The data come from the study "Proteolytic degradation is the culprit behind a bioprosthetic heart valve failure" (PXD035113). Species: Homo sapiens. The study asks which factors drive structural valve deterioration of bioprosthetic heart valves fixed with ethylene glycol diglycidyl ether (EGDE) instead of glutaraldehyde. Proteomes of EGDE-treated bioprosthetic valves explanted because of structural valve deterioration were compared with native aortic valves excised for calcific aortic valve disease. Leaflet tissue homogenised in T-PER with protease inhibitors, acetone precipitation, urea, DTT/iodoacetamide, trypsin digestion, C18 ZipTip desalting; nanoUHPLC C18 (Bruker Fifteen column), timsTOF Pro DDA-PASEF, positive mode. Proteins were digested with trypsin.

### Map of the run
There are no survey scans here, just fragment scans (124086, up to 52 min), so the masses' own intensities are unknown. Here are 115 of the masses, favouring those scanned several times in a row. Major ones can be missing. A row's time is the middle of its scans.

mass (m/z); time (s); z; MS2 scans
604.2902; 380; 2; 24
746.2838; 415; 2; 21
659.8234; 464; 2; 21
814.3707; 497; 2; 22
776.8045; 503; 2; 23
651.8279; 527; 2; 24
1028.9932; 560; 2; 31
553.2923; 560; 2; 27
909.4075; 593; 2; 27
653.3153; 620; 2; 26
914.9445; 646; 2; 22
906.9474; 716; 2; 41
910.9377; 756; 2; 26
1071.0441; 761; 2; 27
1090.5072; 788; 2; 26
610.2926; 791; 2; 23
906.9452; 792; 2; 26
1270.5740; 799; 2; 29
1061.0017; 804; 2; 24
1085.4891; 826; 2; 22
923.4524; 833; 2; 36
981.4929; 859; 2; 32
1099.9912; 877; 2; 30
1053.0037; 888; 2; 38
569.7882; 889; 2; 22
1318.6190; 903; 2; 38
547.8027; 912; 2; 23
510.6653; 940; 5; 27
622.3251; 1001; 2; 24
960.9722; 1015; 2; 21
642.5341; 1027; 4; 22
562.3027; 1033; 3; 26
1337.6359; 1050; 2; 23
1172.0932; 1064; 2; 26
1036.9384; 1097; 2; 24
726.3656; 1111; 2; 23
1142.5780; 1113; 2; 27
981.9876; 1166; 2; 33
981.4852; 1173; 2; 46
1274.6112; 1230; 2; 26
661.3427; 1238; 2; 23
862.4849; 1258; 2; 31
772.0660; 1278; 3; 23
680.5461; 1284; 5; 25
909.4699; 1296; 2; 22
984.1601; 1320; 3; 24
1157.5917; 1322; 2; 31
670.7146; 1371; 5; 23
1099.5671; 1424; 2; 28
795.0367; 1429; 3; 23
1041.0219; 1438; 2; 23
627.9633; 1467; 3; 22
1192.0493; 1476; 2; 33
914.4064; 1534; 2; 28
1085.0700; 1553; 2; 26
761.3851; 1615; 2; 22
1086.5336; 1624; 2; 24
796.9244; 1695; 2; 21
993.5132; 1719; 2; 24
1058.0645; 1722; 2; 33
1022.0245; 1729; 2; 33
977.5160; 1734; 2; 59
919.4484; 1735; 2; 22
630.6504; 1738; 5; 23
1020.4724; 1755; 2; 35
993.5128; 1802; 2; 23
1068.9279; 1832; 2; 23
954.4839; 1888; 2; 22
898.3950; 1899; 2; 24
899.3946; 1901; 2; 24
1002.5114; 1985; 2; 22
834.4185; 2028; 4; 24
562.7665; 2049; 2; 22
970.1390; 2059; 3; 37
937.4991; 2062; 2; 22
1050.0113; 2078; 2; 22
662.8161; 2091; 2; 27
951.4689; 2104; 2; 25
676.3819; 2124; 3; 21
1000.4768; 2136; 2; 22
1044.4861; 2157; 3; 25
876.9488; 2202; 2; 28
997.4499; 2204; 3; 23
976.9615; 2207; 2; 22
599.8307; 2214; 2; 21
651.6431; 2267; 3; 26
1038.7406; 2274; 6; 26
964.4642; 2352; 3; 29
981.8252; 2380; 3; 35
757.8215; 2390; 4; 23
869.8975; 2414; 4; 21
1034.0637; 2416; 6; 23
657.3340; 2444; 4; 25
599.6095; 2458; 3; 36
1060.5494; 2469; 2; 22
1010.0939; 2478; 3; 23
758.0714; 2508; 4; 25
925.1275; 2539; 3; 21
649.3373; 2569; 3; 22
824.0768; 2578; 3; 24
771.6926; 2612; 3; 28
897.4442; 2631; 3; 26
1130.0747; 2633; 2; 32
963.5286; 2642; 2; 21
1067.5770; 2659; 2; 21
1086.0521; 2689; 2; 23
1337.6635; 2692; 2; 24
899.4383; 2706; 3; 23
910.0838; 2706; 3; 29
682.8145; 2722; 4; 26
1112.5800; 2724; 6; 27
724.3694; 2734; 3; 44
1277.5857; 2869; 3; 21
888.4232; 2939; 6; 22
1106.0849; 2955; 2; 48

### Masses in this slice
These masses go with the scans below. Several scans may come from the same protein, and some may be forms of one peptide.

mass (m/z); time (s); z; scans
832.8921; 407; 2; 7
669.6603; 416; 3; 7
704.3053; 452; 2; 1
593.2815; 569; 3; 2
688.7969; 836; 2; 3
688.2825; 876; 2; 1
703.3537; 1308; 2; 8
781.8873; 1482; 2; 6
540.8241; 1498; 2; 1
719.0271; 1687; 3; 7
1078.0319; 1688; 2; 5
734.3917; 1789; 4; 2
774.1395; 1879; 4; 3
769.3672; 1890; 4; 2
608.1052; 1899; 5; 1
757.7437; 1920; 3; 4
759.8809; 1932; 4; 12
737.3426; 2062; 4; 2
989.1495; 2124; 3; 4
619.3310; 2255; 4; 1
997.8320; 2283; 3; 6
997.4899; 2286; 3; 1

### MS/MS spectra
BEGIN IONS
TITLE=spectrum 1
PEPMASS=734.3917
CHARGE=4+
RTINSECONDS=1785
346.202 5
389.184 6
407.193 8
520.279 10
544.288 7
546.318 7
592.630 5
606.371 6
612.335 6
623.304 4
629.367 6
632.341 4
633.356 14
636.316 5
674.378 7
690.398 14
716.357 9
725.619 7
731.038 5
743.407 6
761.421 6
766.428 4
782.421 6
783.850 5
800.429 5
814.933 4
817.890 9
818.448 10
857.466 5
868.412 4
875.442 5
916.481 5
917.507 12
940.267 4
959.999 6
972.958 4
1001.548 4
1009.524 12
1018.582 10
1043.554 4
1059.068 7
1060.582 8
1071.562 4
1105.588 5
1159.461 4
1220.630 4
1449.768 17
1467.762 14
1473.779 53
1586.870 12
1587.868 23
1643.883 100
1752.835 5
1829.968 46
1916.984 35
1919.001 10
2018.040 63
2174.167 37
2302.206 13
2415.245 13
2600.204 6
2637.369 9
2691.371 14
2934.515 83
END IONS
Putative peptide: DKYILQGVTSWGLGC(cam)ARPNKPGVYVR
Assignment confidence: 99%
Other candidates: none
From: Plasminogen (PLG, P00747)
Assignments:
389.18	b3-H2O
407.19	b3
520.28	b4
544.29	b10-H2O^2
633.36	b5
690.40	y6
743.41	b6-H2O
761.42	b6
800.43	b22^3
818.45	b7
875.44	b16^2
917.51	b8
1001.55	b9-NH3
1009.52	y18^2
1059.07	y19^2
1105.59	b10
1473.78	y13
1586.87	y14
1643.88	y15
1829.97	y16
1916.98	y17
2018.04	y18
2174.17	y20
2302.21	y21
2415.25	y22
2691.37	y24

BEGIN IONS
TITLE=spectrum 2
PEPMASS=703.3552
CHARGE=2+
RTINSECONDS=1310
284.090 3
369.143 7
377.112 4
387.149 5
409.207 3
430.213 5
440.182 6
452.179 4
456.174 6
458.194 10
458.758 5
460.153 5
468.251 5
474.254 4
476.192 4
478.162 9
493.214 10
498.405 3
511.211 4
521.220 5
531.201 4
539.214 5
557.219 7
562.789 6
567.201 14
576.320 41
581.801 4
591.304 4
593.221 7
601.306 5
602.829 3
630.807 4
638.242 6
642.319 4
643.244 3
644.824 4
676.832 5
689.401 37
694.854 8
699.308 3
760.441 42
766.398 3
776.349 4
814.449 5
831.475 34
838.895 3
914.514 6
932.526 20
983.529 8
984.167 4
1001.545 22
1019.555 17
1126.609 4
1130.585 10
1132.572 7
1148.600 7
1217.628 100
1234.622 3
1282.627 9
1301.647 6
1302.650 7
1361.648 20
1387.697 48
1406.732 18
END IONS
Putative peptide: STS(-h2o)ESTAALGC(cam)LVK
Assignment confidence: 75%
Other candidates: STSE(-h2o)STAALGC(cam)LVK, probability 5%
From: Immunoglobulin heavy constant gamma 2 (IGHG2, P01859) (or a close relative), if the peptide is right
Assignments, assuming the first:
369.14	b4-H2O
387.15	b4
430.21	internal GC(cam)LV
456.17	b5-H2O
557.22	b6-H2O
576.32	y5
689.40	y6
760.44	y7
814.45	y8-NH3
831.48	y8
914.51	y9-H2O
932.53	y9
1001.55	y10-H2O
1019.56	y10
1130.59	y11-H2O
1148.60	y11
1217.63	y12
1301.65	y13-NH3
1302.65	y13-NH3 M+1

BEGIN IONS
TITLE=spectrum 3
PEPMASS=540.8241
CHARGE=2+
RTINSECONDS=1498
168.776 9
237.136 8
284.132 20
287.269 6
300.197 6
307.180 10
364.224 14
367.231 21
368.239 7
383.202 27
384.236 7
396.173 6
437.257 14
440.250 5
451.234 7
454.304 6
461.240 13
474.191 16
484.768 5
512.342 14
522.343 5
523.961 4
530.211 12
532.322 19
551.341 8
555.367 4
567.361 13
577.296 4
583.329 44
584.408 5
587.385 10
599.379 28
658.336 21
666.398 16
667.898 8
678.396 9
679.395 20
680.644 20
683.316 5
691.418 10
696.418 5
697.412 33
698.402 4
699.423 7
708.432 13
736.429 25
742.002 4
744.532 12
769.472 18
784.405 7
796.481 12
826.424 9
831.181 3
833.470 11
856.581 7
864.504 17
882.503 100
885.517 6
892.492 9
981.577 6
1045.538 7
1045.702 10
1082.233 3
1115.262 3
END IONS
Putative peptide: VVSVLTVVHQ
Assignment confidence: 99%
Other candidates: none
From: Immunoglobulin heavy constant gamma 2 (IGHG2, P01859)
Assignments:
284.13	y2
367.23	b4-H2O
383.20	y3
583.33	y5
599.38	b6
678.40	y6-H2O
864.50	y8-H2O
882.50	y8
981.58	y9

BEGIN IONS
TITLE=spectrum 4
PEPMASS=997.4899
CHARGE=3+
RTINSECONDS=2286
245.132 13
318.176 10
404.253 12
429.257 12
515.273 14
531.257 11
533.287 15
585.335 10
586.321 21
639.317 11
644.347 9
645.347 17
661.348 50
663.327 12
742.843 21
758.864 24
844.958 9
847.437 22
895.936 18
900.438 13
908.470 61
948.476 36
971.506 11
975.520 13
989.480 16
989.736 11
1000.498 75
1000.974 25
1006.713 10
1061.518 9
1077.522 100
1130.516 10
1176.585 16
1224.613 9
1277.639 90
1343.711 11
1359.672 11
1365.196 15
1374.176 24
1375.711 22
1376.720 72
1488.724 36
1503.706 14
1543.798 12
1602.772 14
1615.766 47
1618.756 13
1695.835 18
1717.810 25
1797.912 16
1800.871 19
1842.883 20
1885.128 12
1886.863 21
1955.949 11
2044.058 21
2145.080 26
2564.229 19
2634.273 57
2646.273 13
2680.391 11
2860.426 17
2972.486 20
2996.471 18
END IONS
Putative peptide: unidentified

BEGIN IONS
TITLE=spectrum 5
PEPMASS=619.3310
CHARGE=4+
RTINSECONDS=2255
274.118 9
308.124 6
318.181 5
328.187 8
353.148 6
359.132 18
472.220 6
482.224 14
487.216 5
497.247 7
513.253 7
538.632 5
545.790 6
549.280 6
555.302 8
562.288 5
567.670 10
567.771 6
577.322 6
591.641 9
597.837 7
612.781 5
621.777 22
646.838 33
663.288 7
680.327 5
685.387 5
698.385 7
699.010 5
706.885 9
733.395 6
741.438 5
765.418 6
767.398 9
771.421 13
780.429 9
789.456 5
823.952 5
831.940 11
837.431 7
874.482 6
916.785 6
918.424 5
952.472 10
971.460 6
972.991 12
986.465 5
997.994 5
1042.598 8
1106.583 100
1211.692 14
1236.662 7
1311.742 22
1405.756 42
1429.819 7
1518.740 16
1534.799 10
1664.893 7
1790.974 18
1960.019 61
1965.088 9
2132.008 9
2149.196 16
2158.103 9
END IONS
Putative peptide: VLDWGLQEQLWPHMEALRPR
Assignment confidence: 90%
Other candidates: none
From: Inositol-3-phosphate synthase 1 (ISYNA1, Q9NPH2)
Assignments:
328.19	b3
472.22	internal LDWG
646.84	y10^2
741.44	y6
831.94	y13^2
1106.58	y9
1405.76	y11

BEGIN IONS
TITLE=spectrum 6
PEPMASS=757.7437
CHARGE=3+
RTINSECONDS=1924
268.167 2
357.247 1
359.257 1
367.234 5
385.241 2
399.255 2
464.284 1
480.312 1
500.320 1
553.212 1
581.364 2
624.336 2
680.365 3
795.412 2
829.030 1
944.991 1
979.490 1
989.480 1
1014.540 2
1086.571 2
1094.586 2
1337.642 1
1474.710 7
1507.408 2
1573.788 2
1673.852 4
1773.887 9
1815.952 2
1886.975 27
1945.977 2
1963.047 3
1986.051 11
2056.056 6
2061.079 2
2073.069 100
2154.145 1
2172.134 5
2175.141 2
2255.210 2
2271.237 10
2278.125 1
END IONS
Putative peptide: VVSVLTVVHQDWLNGK(cam)EYK
Assignment confidence: 35%
Other candidates: VVSVLTVVHQDWLNGKE(cam)YK, probability 25%; VVSVLTVVHQD(cam)WLNGKEYK, probability 5%
From: Immunoglobulin heavy constant gamma 2 (IGHG2, P01859), if the peptide is right
Assignments, assuming the first:
268.17	b3-H2O
357.25	a4
367.23	b4-H2O
385.24	b4
480.31	b5-H2O
581.36	b6-H2O
624.34	y4
795.41	y6
1086.57	y18^2
1337.64	y10
1474.71	y11
1573.79	y12
1773.89	y14
1815.95	b16-NH3
1886.98	y15
1986.05	y16
2056.06	y17-NH3
2073.07	y17
2154.15	y18-H2O
2172.13	y18

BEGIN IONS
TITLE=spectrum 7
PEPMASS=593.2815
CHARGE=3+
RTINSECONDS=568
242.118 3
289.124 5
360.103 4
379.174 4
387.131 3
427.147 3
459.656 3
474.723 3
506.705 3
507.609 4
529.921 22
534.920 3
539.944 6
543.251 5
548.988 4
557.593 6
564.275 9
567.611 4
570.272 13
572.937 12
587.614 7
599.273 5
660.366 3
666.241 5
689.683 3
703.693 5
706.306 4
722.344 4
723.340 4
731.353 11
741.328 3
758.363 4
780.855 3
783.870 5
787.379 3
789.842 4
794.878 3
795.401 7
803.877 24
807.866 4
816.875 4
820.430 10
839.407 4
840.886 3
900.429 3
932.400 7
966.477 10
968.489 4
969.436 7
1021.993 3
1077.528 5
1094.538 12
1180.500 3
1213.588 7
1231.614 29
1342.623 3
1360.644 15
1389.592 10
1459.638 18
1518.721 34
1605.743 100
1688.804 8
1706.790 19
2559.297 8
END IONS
Putative peptide: ATSGTEHQFC(cam)GGRLEK
Assignment confidence: 99%
Other candidates: none
From: Procollagen C-endopeptidase enhancer 1 (PCOLCE, Q15113)
Assignments:
242.12	b3-H2O
587.61	precursor-NH3^3
722.34	y12-H2O^2
731.35	y12^2
966.48	y8
1077.53	y9-NH3
1094.54	y9
1213.59	y10-H2O
1231.61	y10
1342.62	y11-H2O
1360.64	y11
1389.59	b13
1518.72	y13
1605.74	y14
1688.80	y15-H2O
1706.79	y15

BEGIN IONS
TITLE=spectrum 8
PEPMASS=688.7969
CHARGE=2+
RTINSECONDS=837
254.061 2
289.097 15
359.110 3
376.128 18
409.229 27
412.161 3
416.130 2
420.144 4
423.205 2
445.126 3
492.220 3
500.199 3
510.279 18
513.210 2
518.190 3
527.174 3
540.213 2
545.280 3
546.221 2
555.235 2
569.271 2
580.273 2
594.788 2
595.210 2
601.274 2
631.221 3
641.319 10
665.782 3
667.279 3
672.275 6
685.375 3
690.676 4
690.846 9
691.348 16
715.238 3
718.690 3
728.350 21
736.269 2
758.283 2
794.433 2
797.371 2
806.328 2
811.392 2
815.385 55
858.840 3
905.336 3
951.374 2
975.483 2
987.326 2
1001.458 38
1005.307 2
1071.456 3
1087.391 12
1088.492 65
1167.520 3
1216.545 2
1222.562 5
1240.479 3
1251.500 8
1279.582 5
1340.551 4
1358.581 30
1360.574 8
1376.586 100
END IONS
Putative peptide: C(cam)QSWSSMTPHR
Assignment confidence: 99%
Other candidates: none
From: Plasminogen (PLG, P00747) (or a close relative)
Assignments:
289.10	b2
376.13	b3
409.23	y3
492.22	y8-H2O^2
510.28	y4
631.22	b5-H2O
641.32	y5
728.35	y6
736.27	b6
797.37	y7-H2O
815.39	y7
1001.46	y8
1071.46	y9-NH3
1088.49	y9
1216.55	y10
1376.59	precursor

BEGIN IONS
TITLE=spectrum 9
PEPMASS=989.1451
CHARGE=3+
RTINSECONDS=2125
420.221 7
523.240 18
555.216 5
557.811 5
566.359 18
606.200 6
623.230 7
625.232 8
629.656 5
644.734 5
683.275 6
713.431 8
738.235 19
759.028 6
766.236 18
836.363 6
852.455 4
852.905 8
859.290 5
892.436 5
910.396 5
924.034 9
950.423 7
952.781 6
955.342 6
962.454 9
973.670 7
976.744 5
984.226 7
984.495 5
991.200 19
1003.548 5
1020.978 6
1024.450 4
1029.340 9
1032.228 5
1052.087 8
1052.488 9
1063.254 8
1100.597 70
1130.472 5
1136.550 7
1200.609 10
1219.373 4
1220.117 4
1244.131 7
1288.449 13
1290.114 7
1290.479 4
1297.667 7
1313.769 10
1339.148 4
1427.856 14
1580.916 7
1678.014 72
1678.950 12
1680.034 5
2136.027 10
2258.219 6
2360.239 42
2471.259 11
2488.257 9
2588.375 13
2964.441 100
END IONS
Putative peptide: C(cam)C(cam)VE(cam)C(cam)PPC(cam)PAPPVAGPSVFLFPPKPK
Assignment confidence: 20%
Other candidates: (cam)-C(cam)C(cam)VEC(cam)PPC(cam)PAPPVAGPSVFLFPPKPK, probability 10%
From: Immunoglobulin heavy constant gamma 2 (IGHG2, P01859), if the peptide is right
Assignments, assuming the first:
566.36	y5
606.20	b4
713.43	y6
738.24	a5
766.24	b5
1003.55	y19^2
1052.09	y20^2
1100.60	y21^2
1288.45	b10
1313.77	y12
1580.92	y15
2360.24	y22

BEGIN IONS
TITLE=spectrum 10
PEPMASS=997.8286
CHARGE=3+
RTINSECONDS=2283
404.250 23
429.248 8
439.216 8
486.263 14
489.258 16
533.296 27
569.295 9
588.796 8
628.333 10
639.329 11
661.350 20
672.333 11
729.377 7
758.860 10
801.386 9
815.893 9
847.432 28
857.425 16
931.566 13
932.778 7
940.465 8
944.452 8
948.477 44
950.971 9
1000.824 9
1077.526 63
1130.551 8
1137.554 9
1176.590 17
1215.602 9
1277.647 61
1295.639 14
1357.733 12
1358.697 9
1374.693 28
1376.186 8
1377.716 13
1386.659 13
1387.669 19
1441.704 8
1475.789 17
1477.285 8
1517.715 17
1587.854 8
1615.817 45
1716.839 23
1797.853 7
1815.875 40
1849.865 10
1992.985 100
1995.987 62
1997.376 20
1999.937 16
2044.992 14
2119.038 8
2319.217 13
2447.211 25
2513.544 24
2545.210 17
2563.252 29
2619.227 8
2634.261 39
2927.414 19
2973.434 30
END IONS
Putative peptide: MLLADQGQSWKEEVVTVETWQEGSLK
Assignment confidence: 99%
Other candidates: none
From: Glutathione S-transferase P (GSTP1, P09211)
Assignments:
404.25	y4
429.25	b4
533.30	y5
588.80	y10^2
639.33	y11^2
661.35	y6
672.33	b6
729.38	y13-H2O^2
758.86	b13^2
847.43	y7
857.43	b8
944.45	b9
948.48	y8
1077.53	y9
1130.55	b10
1176.59	y10
1215.60	y21-H2O^2
1277.65	y11
1358.70	y12-H2O
1387.67	b12
1475.79	y13
1716.84	y15-NH3
1797.85	b16-H2O
1815.88	b16
2545.21	y22-H2O
2563.25	y22
2634.26	y23

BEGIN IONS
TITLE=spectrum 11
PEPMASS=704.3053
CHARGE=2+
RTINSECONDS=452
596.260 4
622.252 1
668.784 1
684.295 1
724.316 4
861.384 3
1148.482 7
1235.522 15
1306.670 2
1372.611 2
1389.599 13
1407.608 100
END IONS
Compared with scan 7, the neutral mass is about 370.23 Da lighter. Moved by the same mass: that scan's y8 to 596.26 (y5 here), y9 to 724.32 (y6 here), y10 to 861.38 (y7 here), y13 to 1148.48 (y10 here), y14 to 1235.52 (y11 here).
Putative peptide: ATSGTEHQFC(cam)GGR
Assignment confidence: 99%
Other candidates: none
From: Procollagen C-endopeptidase enhancer 1 (PCOLCE, Q15113)
Assignments:
596.26	y5
668.78	y12^2
684.30	b7
724.32	y6
861.38	y7
1148.48	y10
1235.52	y11
1407.61	precursor

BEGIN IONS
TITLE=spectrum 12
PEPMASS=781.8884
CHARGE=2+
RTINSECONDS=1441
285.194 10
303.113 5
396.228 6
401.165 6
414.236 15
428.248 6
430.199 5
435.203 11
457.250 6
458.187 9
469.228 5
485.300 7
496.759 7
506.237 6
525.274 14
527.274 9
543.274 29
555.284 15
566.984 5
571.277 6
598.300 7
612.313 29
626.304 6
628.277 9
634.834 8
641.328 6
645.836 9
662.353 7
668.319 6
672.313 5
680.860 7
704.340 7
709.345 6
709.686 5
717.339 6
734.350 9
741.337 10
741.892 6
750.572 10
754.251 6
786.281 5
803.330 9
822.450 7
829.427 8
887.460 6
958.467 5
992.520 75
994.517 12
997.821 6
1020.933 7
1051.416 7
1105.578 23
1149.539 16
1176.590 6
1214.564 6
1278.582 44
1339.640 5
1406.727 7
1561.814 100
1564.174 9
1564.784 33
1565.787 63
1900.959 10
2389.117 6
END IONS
Putative peptide: VK(cam)EGMNIVEAMER
Assignment confidence: 25%
Other candidates: (cam)-VKEGMNIVEAMER, probability 10%
From: Peptidyl-prolyl cis-trans isomerase A (PPIA, P62937), if the peptide is right
Assignments, assuming the first:
285.19	b2
396.23	b3-H2O
414.24	b3
435.20	y3
506.24	y4
734.35	y6
829.43	b7
1149.54	y10
1278.58	y11

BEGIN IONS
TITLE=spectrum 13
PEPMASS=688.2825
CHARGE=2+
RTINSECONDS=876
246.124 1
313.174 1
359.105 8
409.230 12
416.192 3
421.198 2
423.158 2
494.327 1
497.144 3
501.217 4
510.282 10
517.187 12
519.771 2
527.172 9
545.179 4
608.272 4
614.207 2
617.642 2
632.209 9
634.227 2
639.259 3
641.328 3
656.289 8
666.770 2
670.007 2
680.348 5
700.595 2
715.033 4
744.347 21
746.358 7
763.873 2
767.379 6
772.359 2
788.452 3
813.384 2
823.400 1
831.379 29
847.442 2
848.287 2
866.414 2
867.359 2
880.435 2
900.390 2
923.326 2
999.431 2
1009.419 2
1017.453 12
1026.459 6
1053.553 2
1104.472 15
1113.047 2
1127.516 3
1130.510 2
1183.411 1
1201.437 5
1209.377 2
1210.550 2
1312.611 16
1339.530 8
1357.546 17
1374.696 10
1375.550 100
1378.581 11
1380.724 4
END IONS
Putative peptide: C(cam)Q(-nh3)SWSSM(ox)TPHR
Assignment confidence: 90%
Other candidates: none
From: Plasminogen (PLG, P00747) (or a close relative)
Assignments:
359.11	b3
409.23	y3
416.19	y7^2
510.28	y4
517.19	a4
527.17	b4-H2O
545.18	b4
608.27	y10^2
614.21	b5-H2O
632.21	b5
680.35	y6-CH4SO
744.35	y6
767.38	y7-CH4SO
831.38	y7
999.43	y8-H2O
1017.45	y8
1104.47	y9
1183.41	b10-H2O
1201.44	b10
1375.55	precursor

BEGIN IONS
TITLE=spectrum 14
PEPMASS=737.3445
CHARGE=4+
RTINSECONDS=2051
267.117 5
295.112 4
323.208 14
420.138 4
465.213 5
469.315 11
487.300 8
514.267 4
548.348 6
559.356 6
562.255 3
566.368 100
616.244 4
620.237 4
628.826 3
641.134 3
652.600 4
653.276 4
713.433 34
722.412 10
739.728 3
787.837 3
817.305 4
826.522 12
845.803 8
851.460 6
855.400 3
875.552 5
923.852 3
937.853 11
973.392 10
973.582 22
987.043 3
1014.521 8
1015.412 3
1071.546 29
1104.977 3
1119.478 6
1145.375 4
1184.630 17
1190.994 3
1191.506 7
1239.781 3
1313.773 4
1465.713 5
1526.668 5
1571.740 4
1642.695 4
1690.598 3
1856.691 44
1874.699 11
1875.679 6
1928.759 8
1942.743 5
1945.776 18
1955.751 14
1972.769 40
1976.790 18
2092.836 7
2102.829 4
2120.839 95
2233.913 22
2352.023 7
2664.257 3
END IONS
Putative peptide: C(cam)C(cam)VEC(cam)PPC(cam)PAPPVAGPSVFLFPPKPK, carrying a calcium ion in place of two protons (+37.947 Da) at an undetermined site
Assignment confidence: 40%
Other candidates: none
From: Immunoglobulin heavy constant gamma 2 (IGHG2, P01859), if the peptide is right
Assignments:
323.21	internal PPK
420.14	b3
469.32	y4
487.30	y8^2
566.37	y5
713.43	y6
826.52	y7
973.58	y8
1313.77	y12
1690.60	b15
1856.69	b17-H2O
1874.70	b17
1955.75	b18-H2O
2092.84	a19
2102.83	b19-H2O
2120.84	b19
2233.91	b20

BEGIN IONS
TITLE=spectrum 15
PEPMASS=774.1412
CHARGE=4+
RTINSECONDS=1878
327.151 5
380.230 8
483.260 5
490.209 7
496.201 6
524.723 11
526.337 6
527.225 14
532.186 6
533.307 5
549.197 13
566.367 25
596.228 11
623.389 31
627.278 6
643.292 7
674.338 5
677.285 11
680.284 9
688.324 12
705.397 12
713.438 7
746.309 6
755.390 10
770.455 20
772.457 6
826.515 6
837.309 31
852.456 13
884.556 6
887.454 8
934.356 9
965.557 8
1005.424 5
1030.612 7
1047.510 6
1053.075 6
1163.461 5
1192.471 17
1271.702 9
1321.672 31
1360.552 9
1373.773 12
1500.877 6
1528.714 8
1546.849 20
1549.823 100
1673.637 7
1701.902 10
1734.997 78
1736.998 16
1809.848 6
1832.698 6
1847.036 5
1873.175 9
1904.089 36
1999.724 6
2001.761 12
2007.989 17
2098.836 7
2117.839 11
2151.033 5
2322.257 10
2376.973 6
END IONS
Putative peptide: KC(cam)C(cam)VEC(cam)PPC(cam)PAPPVAGPSVFLFPPK(cam)PK
Assignment confidence: 35%
Other candidates: none
From: Immunoglobulin heavy constant gamma 2 (IGHG2, P01859), if the peptide is right
Assignments:
380.23	internal PPK(cam)
526.34	y4
533.31	internal PAPPVA
596.23	b9^2
623.39	y5
677.29	b5
770.46	y6
837.31	b6
934.36	b7
1030.61	y8
1735.00	y16

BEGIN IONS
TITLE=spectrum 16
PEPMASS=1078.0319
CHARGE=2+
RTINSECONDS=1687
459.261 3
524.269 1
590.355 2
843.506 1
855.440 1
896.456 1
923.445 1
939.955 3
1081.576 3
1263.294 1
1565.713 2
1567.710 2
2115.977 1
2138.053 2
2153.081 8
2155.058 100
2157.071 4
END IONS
Putative peptide: YISLIYTNYEAGKDDYVK
Assignment confidence: 60%
Other candidates: none
From: Glutathione S-transferase P (GSTP1, P09211), if the peptide is right
Assignments:
459.26	b4-H2O
524.27	y4
590.36	b5
896.46	y15^2
939.96	y16^2
1565.71	y13
2155.06	precursor

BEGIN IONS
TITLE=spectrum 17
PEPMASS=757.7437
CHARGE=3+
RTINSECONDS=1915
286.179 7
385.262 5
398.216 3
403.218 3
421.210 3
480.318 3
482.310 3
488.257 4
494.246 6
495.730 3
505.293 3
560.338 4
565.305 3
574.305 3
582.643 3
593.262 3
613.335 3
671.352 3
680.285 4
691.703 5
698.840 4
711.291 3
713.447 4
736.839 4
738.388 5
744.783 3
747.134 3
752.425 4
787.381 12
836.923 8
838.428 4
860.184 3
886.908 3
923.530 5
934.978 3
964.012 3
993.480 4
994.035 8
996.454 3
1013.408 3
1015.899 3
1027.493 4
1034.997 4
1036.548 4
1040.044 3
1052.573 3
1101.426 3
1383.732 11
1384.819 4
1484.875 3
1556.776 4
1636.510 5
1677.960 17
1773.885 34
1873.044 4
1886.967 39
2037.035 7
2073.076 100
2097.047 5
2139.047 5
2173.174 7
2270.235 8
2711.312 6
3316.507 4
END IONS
Putative peptide: VVSVLTVVH(cam)QDWLNGKEYK
Assignment confidence: 30%
Other candidates: VVSVLTVVHQD(cam)WLNGKEYK, probability 5%
From: Immunoglobulin heavy constant gamma 2 (IGHG2, P01859), if the peptide is right
Assignments, assuming the first:
286.18	b3
421.21	y3-H2O
480.32	b5-H2O
560.34	b10^2
738.39	y6
787.38	y12^2
836.92	y13^2
934.98	y15-H2O^2
1556.78	y12-NH3
1773.89	y14
1886.97	y15
2073.08	y17

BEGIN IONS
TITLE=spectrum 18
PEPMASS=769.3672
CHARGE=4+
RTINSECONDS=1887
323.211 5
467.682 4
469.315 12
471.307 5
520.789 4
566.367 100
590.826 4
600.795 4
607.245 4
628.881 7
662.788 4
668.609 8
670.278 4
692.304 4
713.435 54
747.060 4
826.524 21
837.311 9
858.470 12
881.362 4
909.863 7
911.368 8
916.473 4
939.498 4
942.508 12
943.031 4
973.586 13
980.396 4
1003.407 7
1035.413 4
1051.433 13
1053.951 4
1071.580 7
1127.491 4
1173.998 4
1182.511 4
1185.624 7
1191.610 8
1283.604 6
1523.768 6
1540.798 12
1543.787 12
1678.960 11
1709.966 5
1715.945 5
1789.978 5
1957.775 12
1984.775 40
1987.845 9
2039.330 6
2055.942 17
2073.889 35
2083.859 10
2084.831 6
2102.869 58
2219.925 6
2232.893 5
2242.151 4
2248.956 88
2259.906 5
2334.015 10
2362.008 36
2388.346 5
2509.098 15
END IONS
Putative peptide: unidentified

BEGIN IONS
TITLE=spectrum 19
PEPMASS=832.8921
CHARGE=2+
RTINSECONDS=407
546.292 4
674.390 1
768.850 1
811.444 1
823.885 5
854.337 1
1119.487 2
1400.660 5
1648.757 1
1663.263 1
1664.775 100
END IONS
Putative peptide: TYTC(cam)NVDHKPSNTK
Assignment confidence: 90%
Other candidates: none
From: Immunoglobulin heavy constant gamma 2 (IGHG2, P01859) (or a close relative)
Assignments:
546.29	y5
674.39	y6
811.44	y7
823.89	precursor-H2O^2
854.34	b7
1119.49	b9
1400.66	y12
1664.78	precursor

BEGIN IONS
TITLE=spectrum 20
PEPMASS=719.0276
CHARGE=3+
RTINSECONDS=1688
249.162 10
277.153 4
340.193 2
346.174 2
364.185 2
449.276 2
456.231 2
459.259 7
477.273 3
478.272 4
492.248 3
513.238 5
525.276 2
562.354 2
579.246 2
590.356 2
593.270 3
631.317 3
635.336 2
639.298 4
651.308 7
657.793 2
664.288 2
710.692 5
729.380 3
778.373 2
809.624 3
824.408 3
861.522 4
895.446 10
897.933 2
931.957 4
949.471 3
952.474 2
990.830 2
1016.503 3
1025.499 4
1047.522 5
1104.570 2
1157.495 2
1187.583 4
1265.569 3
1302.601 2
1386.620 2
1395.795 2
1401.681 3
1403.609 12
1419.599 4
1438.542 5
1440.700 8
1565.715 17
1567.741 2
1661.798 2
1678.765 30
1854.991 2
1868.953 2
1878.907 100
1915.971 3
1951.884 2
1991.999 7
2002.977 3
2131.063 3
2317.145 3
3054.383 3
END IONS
Putative peptide: YISLIYTNYEAGKDDYVK
Assignment confidence: 99%
Other candidates: none
From: Glutathione S-transferase P (GSTP1, P09211)
Assignments:
249.16	a2
277.15	b2
346.17	b3-H2O
364.19	b3
449.28	a4
459.26	b4-H2O
477.27	b4
492.25	internal IYTN
590.36	b5
639.30	y5
651.31	y11^2
824.41	y7
895.45	y8
1565.72	y13
1661.80	y14-NH3
1678.77	y14
1878.91	y16
1992.00	y17

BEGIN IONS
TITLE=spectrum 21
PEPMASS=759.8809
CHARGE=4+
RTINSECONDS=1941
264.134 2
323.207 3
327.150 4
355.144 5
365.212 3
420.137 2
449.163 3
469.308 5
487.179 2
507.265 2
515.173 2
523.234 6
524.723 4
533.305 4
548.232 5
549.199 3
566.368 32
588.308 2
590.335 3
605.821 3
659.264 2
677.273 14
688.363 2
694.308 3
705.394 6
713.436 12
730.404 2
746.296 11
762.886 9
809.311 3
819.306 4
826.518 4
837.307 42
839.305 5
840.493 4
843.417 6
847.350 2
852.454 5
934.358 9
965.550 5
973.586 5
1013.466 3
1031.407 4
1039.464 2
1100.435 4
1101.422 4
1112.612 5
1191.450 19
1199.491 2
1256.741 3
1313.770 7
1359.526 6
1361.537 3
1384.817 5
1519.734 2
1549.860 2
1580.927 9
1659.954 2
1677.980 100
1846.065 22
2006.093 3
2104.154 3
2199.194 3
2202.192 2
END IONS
Putative peptide: KC(cam)C(cam)VEC(cam)PPC(cam)PAPPVAGPSVFLFPPKPK
Assignment confidence: 99%
Other candidates: none
From: Immunoglobulin heavy constant gamma 2 (IGHG2, P01859)
Assignments:
323.21	internal PPK
355.14	internal C(cam)PP
420.14	internal C(cam)C(cam)V
449.16	b3
469.31	y4
515.17	internal C(cam)PPC(cam)
523.23	internal PPC(cam)PA
533.31	internal PAPPVA
548.23	b4
566.37	y5
659.26	b5-H2O
677.27	b5
713.44	y6
809.31	a6
819.31	b6-H2O
826.52	y7
837.31	b6
934.36	b7
973.59	y8
1031.41	b8
1191.45	b9
1256.74	y11
1313.77	y12
1359.53	b11
1384.82	y13
1580.93	y15
1659.95	y16-H2O
1677.98	y16
1846.07	y18
2006.09	y19

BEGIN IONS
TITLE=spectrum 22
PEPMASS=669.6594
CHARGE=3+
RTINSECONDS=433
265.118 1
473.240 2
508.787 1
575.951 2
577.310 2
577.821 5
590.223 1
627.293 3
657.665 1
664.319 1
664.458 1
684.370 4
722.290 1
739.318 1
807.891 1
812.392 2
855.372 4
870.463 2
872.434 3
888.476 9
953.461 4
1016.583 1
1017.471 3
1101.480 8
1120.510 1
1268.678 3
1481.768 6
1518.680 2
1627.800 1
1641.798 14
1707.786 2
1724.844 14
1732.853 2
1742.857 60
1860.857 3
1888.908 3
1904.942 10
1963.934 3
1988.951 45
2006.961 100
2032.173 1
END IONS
Against scan 19, this peptide measures about 342.19 Da heavier. Moved by the same mass: that scan's y5 to 888.48 (y8 here), y6 to 1016.58 (y9 here), y12 to 1742.86 (y15 here).
Putative peptide: TYTC(cam)NVDHKPSNTKVDK
Assignment confidence: 99%
Other candidates: none
From: Immunoglobulin heavy constant gamma 2 (IGHG2, P01859) (or a close relative)
Assignments:
265.12	b2
508.79	y9^2
577.31	y10^2
684.37	y12^2
722.29	b6-NH3
739.32	b6
812.39	y14-H2O^2
870.46	y8-H2O
888.48	y8
953.46	y16^2
1016.58	y9
1101.48	b9-H2O
1268.68	y11
1481.77	y13
1518.68	b13
1641.80	y14
1724.84	y15-H2O
1742.86	y15
1860.86	b16
1888.91	y16-NH3
2006.96	precursor

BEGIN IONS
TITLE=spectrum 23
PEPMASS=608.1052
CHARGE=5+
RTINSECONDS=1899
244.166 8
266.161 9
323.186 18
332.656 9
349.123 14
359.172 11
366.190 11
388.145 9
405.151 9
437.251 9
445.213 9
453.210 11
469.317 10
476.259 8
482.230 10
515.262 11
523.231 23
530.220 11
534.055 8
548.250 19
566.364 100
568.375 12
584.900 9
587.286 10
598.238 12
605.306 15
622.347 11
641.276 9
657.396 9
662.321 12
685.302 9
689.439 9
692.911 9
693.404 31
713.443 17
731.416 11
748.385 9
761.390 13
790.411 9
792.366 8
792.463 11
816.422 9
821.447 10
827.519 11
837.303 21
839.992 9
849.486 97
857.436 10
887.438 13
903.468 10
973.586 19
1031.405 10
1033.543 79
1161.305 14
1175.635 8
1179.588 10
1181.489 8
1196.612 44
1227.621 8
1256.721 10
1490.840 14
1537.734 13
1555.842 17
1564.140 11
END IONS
The same neutral mass as scan 21, in a different charge state. Shared peaks include scan 21's b6, b8, y4, y5, y6, y8 and y11.
Putative peptide: KC(cam)C(cam)VEC(cam)PPC(cam)PAPPVAGPSVFLFPPKPK
Assignment confidence: 90%
Other candidates: none
From: Immunoglobulin heavy constant gamma 2 (IGHG2, P01859)
Assignments:
244.17	y2
469.32	y4
523.23	internal PPC(cam)PA
530.22	b4-H2O
566.36	y5
657.40	y12^2
692.91	y13^2
713.44	y6
837.30	b6
973.59	y8
1031.41	b8
1256.72	y11

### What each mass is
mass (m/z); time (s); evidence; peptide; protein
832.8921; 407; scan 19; TYTC(cam)NVDHKPSNTK; IGHG2 (or a close relative)
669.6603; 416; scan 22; TYTC(cam)NVDHKPSNTKVDK; IGHG2 (or a close relative)
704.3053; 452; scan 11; ATSGTEHQFC(cam)GGR; PCOLCE
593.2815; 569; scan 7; ATSGTEHQFC(cam)GGRLEK; PCOLCE
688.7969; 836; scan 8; C(cam)QSWSSMTPHR; PLG (or a close relative)
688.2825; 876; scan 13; C(cam)Q(-nh3)SWSSM(ox)TPHR; PLG (or a close relative)
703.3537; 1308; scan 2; STS(-h2o)ESTAALGC(cam)LVK (uncertain); IGHG2 (or a close relative), if the peptide is right
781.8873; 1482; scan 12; VK(cam)EGMNIVEAMER (only a guess); PPIA, if the peptide is right
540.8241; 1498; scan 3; VVSVLTVVHQ; IGHG2
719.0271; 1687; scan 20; YISLIYTNYEAGKDDYVK; GSTP1
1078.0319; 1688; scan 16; YISLIYTNYEAGKDDYVK (uncertain); GSTP1, if the peptide is right
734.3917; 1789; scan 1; DKYILQGVTSWGLGC(cam)ARPNKPGVYVR; PLG
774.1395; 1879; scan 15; KC(cam)C(cam)VEC(cam)PPC(cam)PAPPVAGPSVFLFPPK(cam)PK (only a guess); IGHG2, if the peptide is right
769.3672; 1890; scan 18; unassigned; -
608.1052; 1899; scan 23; KC(cam)C(cam)VEC(cam)PPC(cam)PAPPVAGPSVFLFPPKPK; IGHG2
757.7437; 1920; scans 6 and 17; VVSVLTVVHQDWLNGK(cam)EYK (only a guess); IGHG2, if the peptide is right
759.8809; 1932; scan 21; KC(cam)C(cam)VEC(cam)PPC(cam)PAPPVAGPSVFLFPPKPK; IGHG2
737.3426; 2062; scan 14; C(cam)C(cam)VEC(cam)PPC(cam)PAPPVAGPSVFLFPPKPK, carrying a calcium ion in place of two protons (+37.947 Da) at an undetermined site (only a guess); IGHG2, if the peptide is right
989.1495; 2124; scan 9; C(cam)C(cam)VE(cam)C(cam)PPC(cam)PAPPVAGPSVFLFPPKPK (only a guess); IGHG2, if the peptide is right
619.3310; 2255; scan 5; VLDWGLQEQLWPHMEALRPR; ISYNA1
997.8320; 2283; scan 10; MLLADQGQSWKEEVVTVETWQEGSLK; GSTP1
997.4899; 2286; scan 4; unassigned; -

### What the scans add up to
- Scans 1, 8 and 13: 2 peptides of Plasminogen (PLG, P00747). These scans cover residues 398-408 and 770-795 of its 810 residues. 1 of the peptides could also come from a close relative.
- Scans 3, 19, 21, 22 and 23: 4 peptides of Immunoglobulin heavy constant gamma 2 (IGHG2, P01859). These scans cover residues 80-96, 101-127 and 181-190 of its 395 residues. 2 of the peptides could also come from a close relative. Scans 2, 6, 9, 14, 15 and 17 may belong here too.
- Scans 7 and 11: 2 peptides of Procollagen C-endopeptidase enhancer 1 (PCOLCE, Q15113). These scans cover residues 150-165 of its 449 residues.
- Scans 10 and 20: 2 peptides of Glutathione S-transferase P (GSTP1, P09211). These scans cover residues 20-45 and 104-121 of its 210 residues. Scan 16 may belong here too.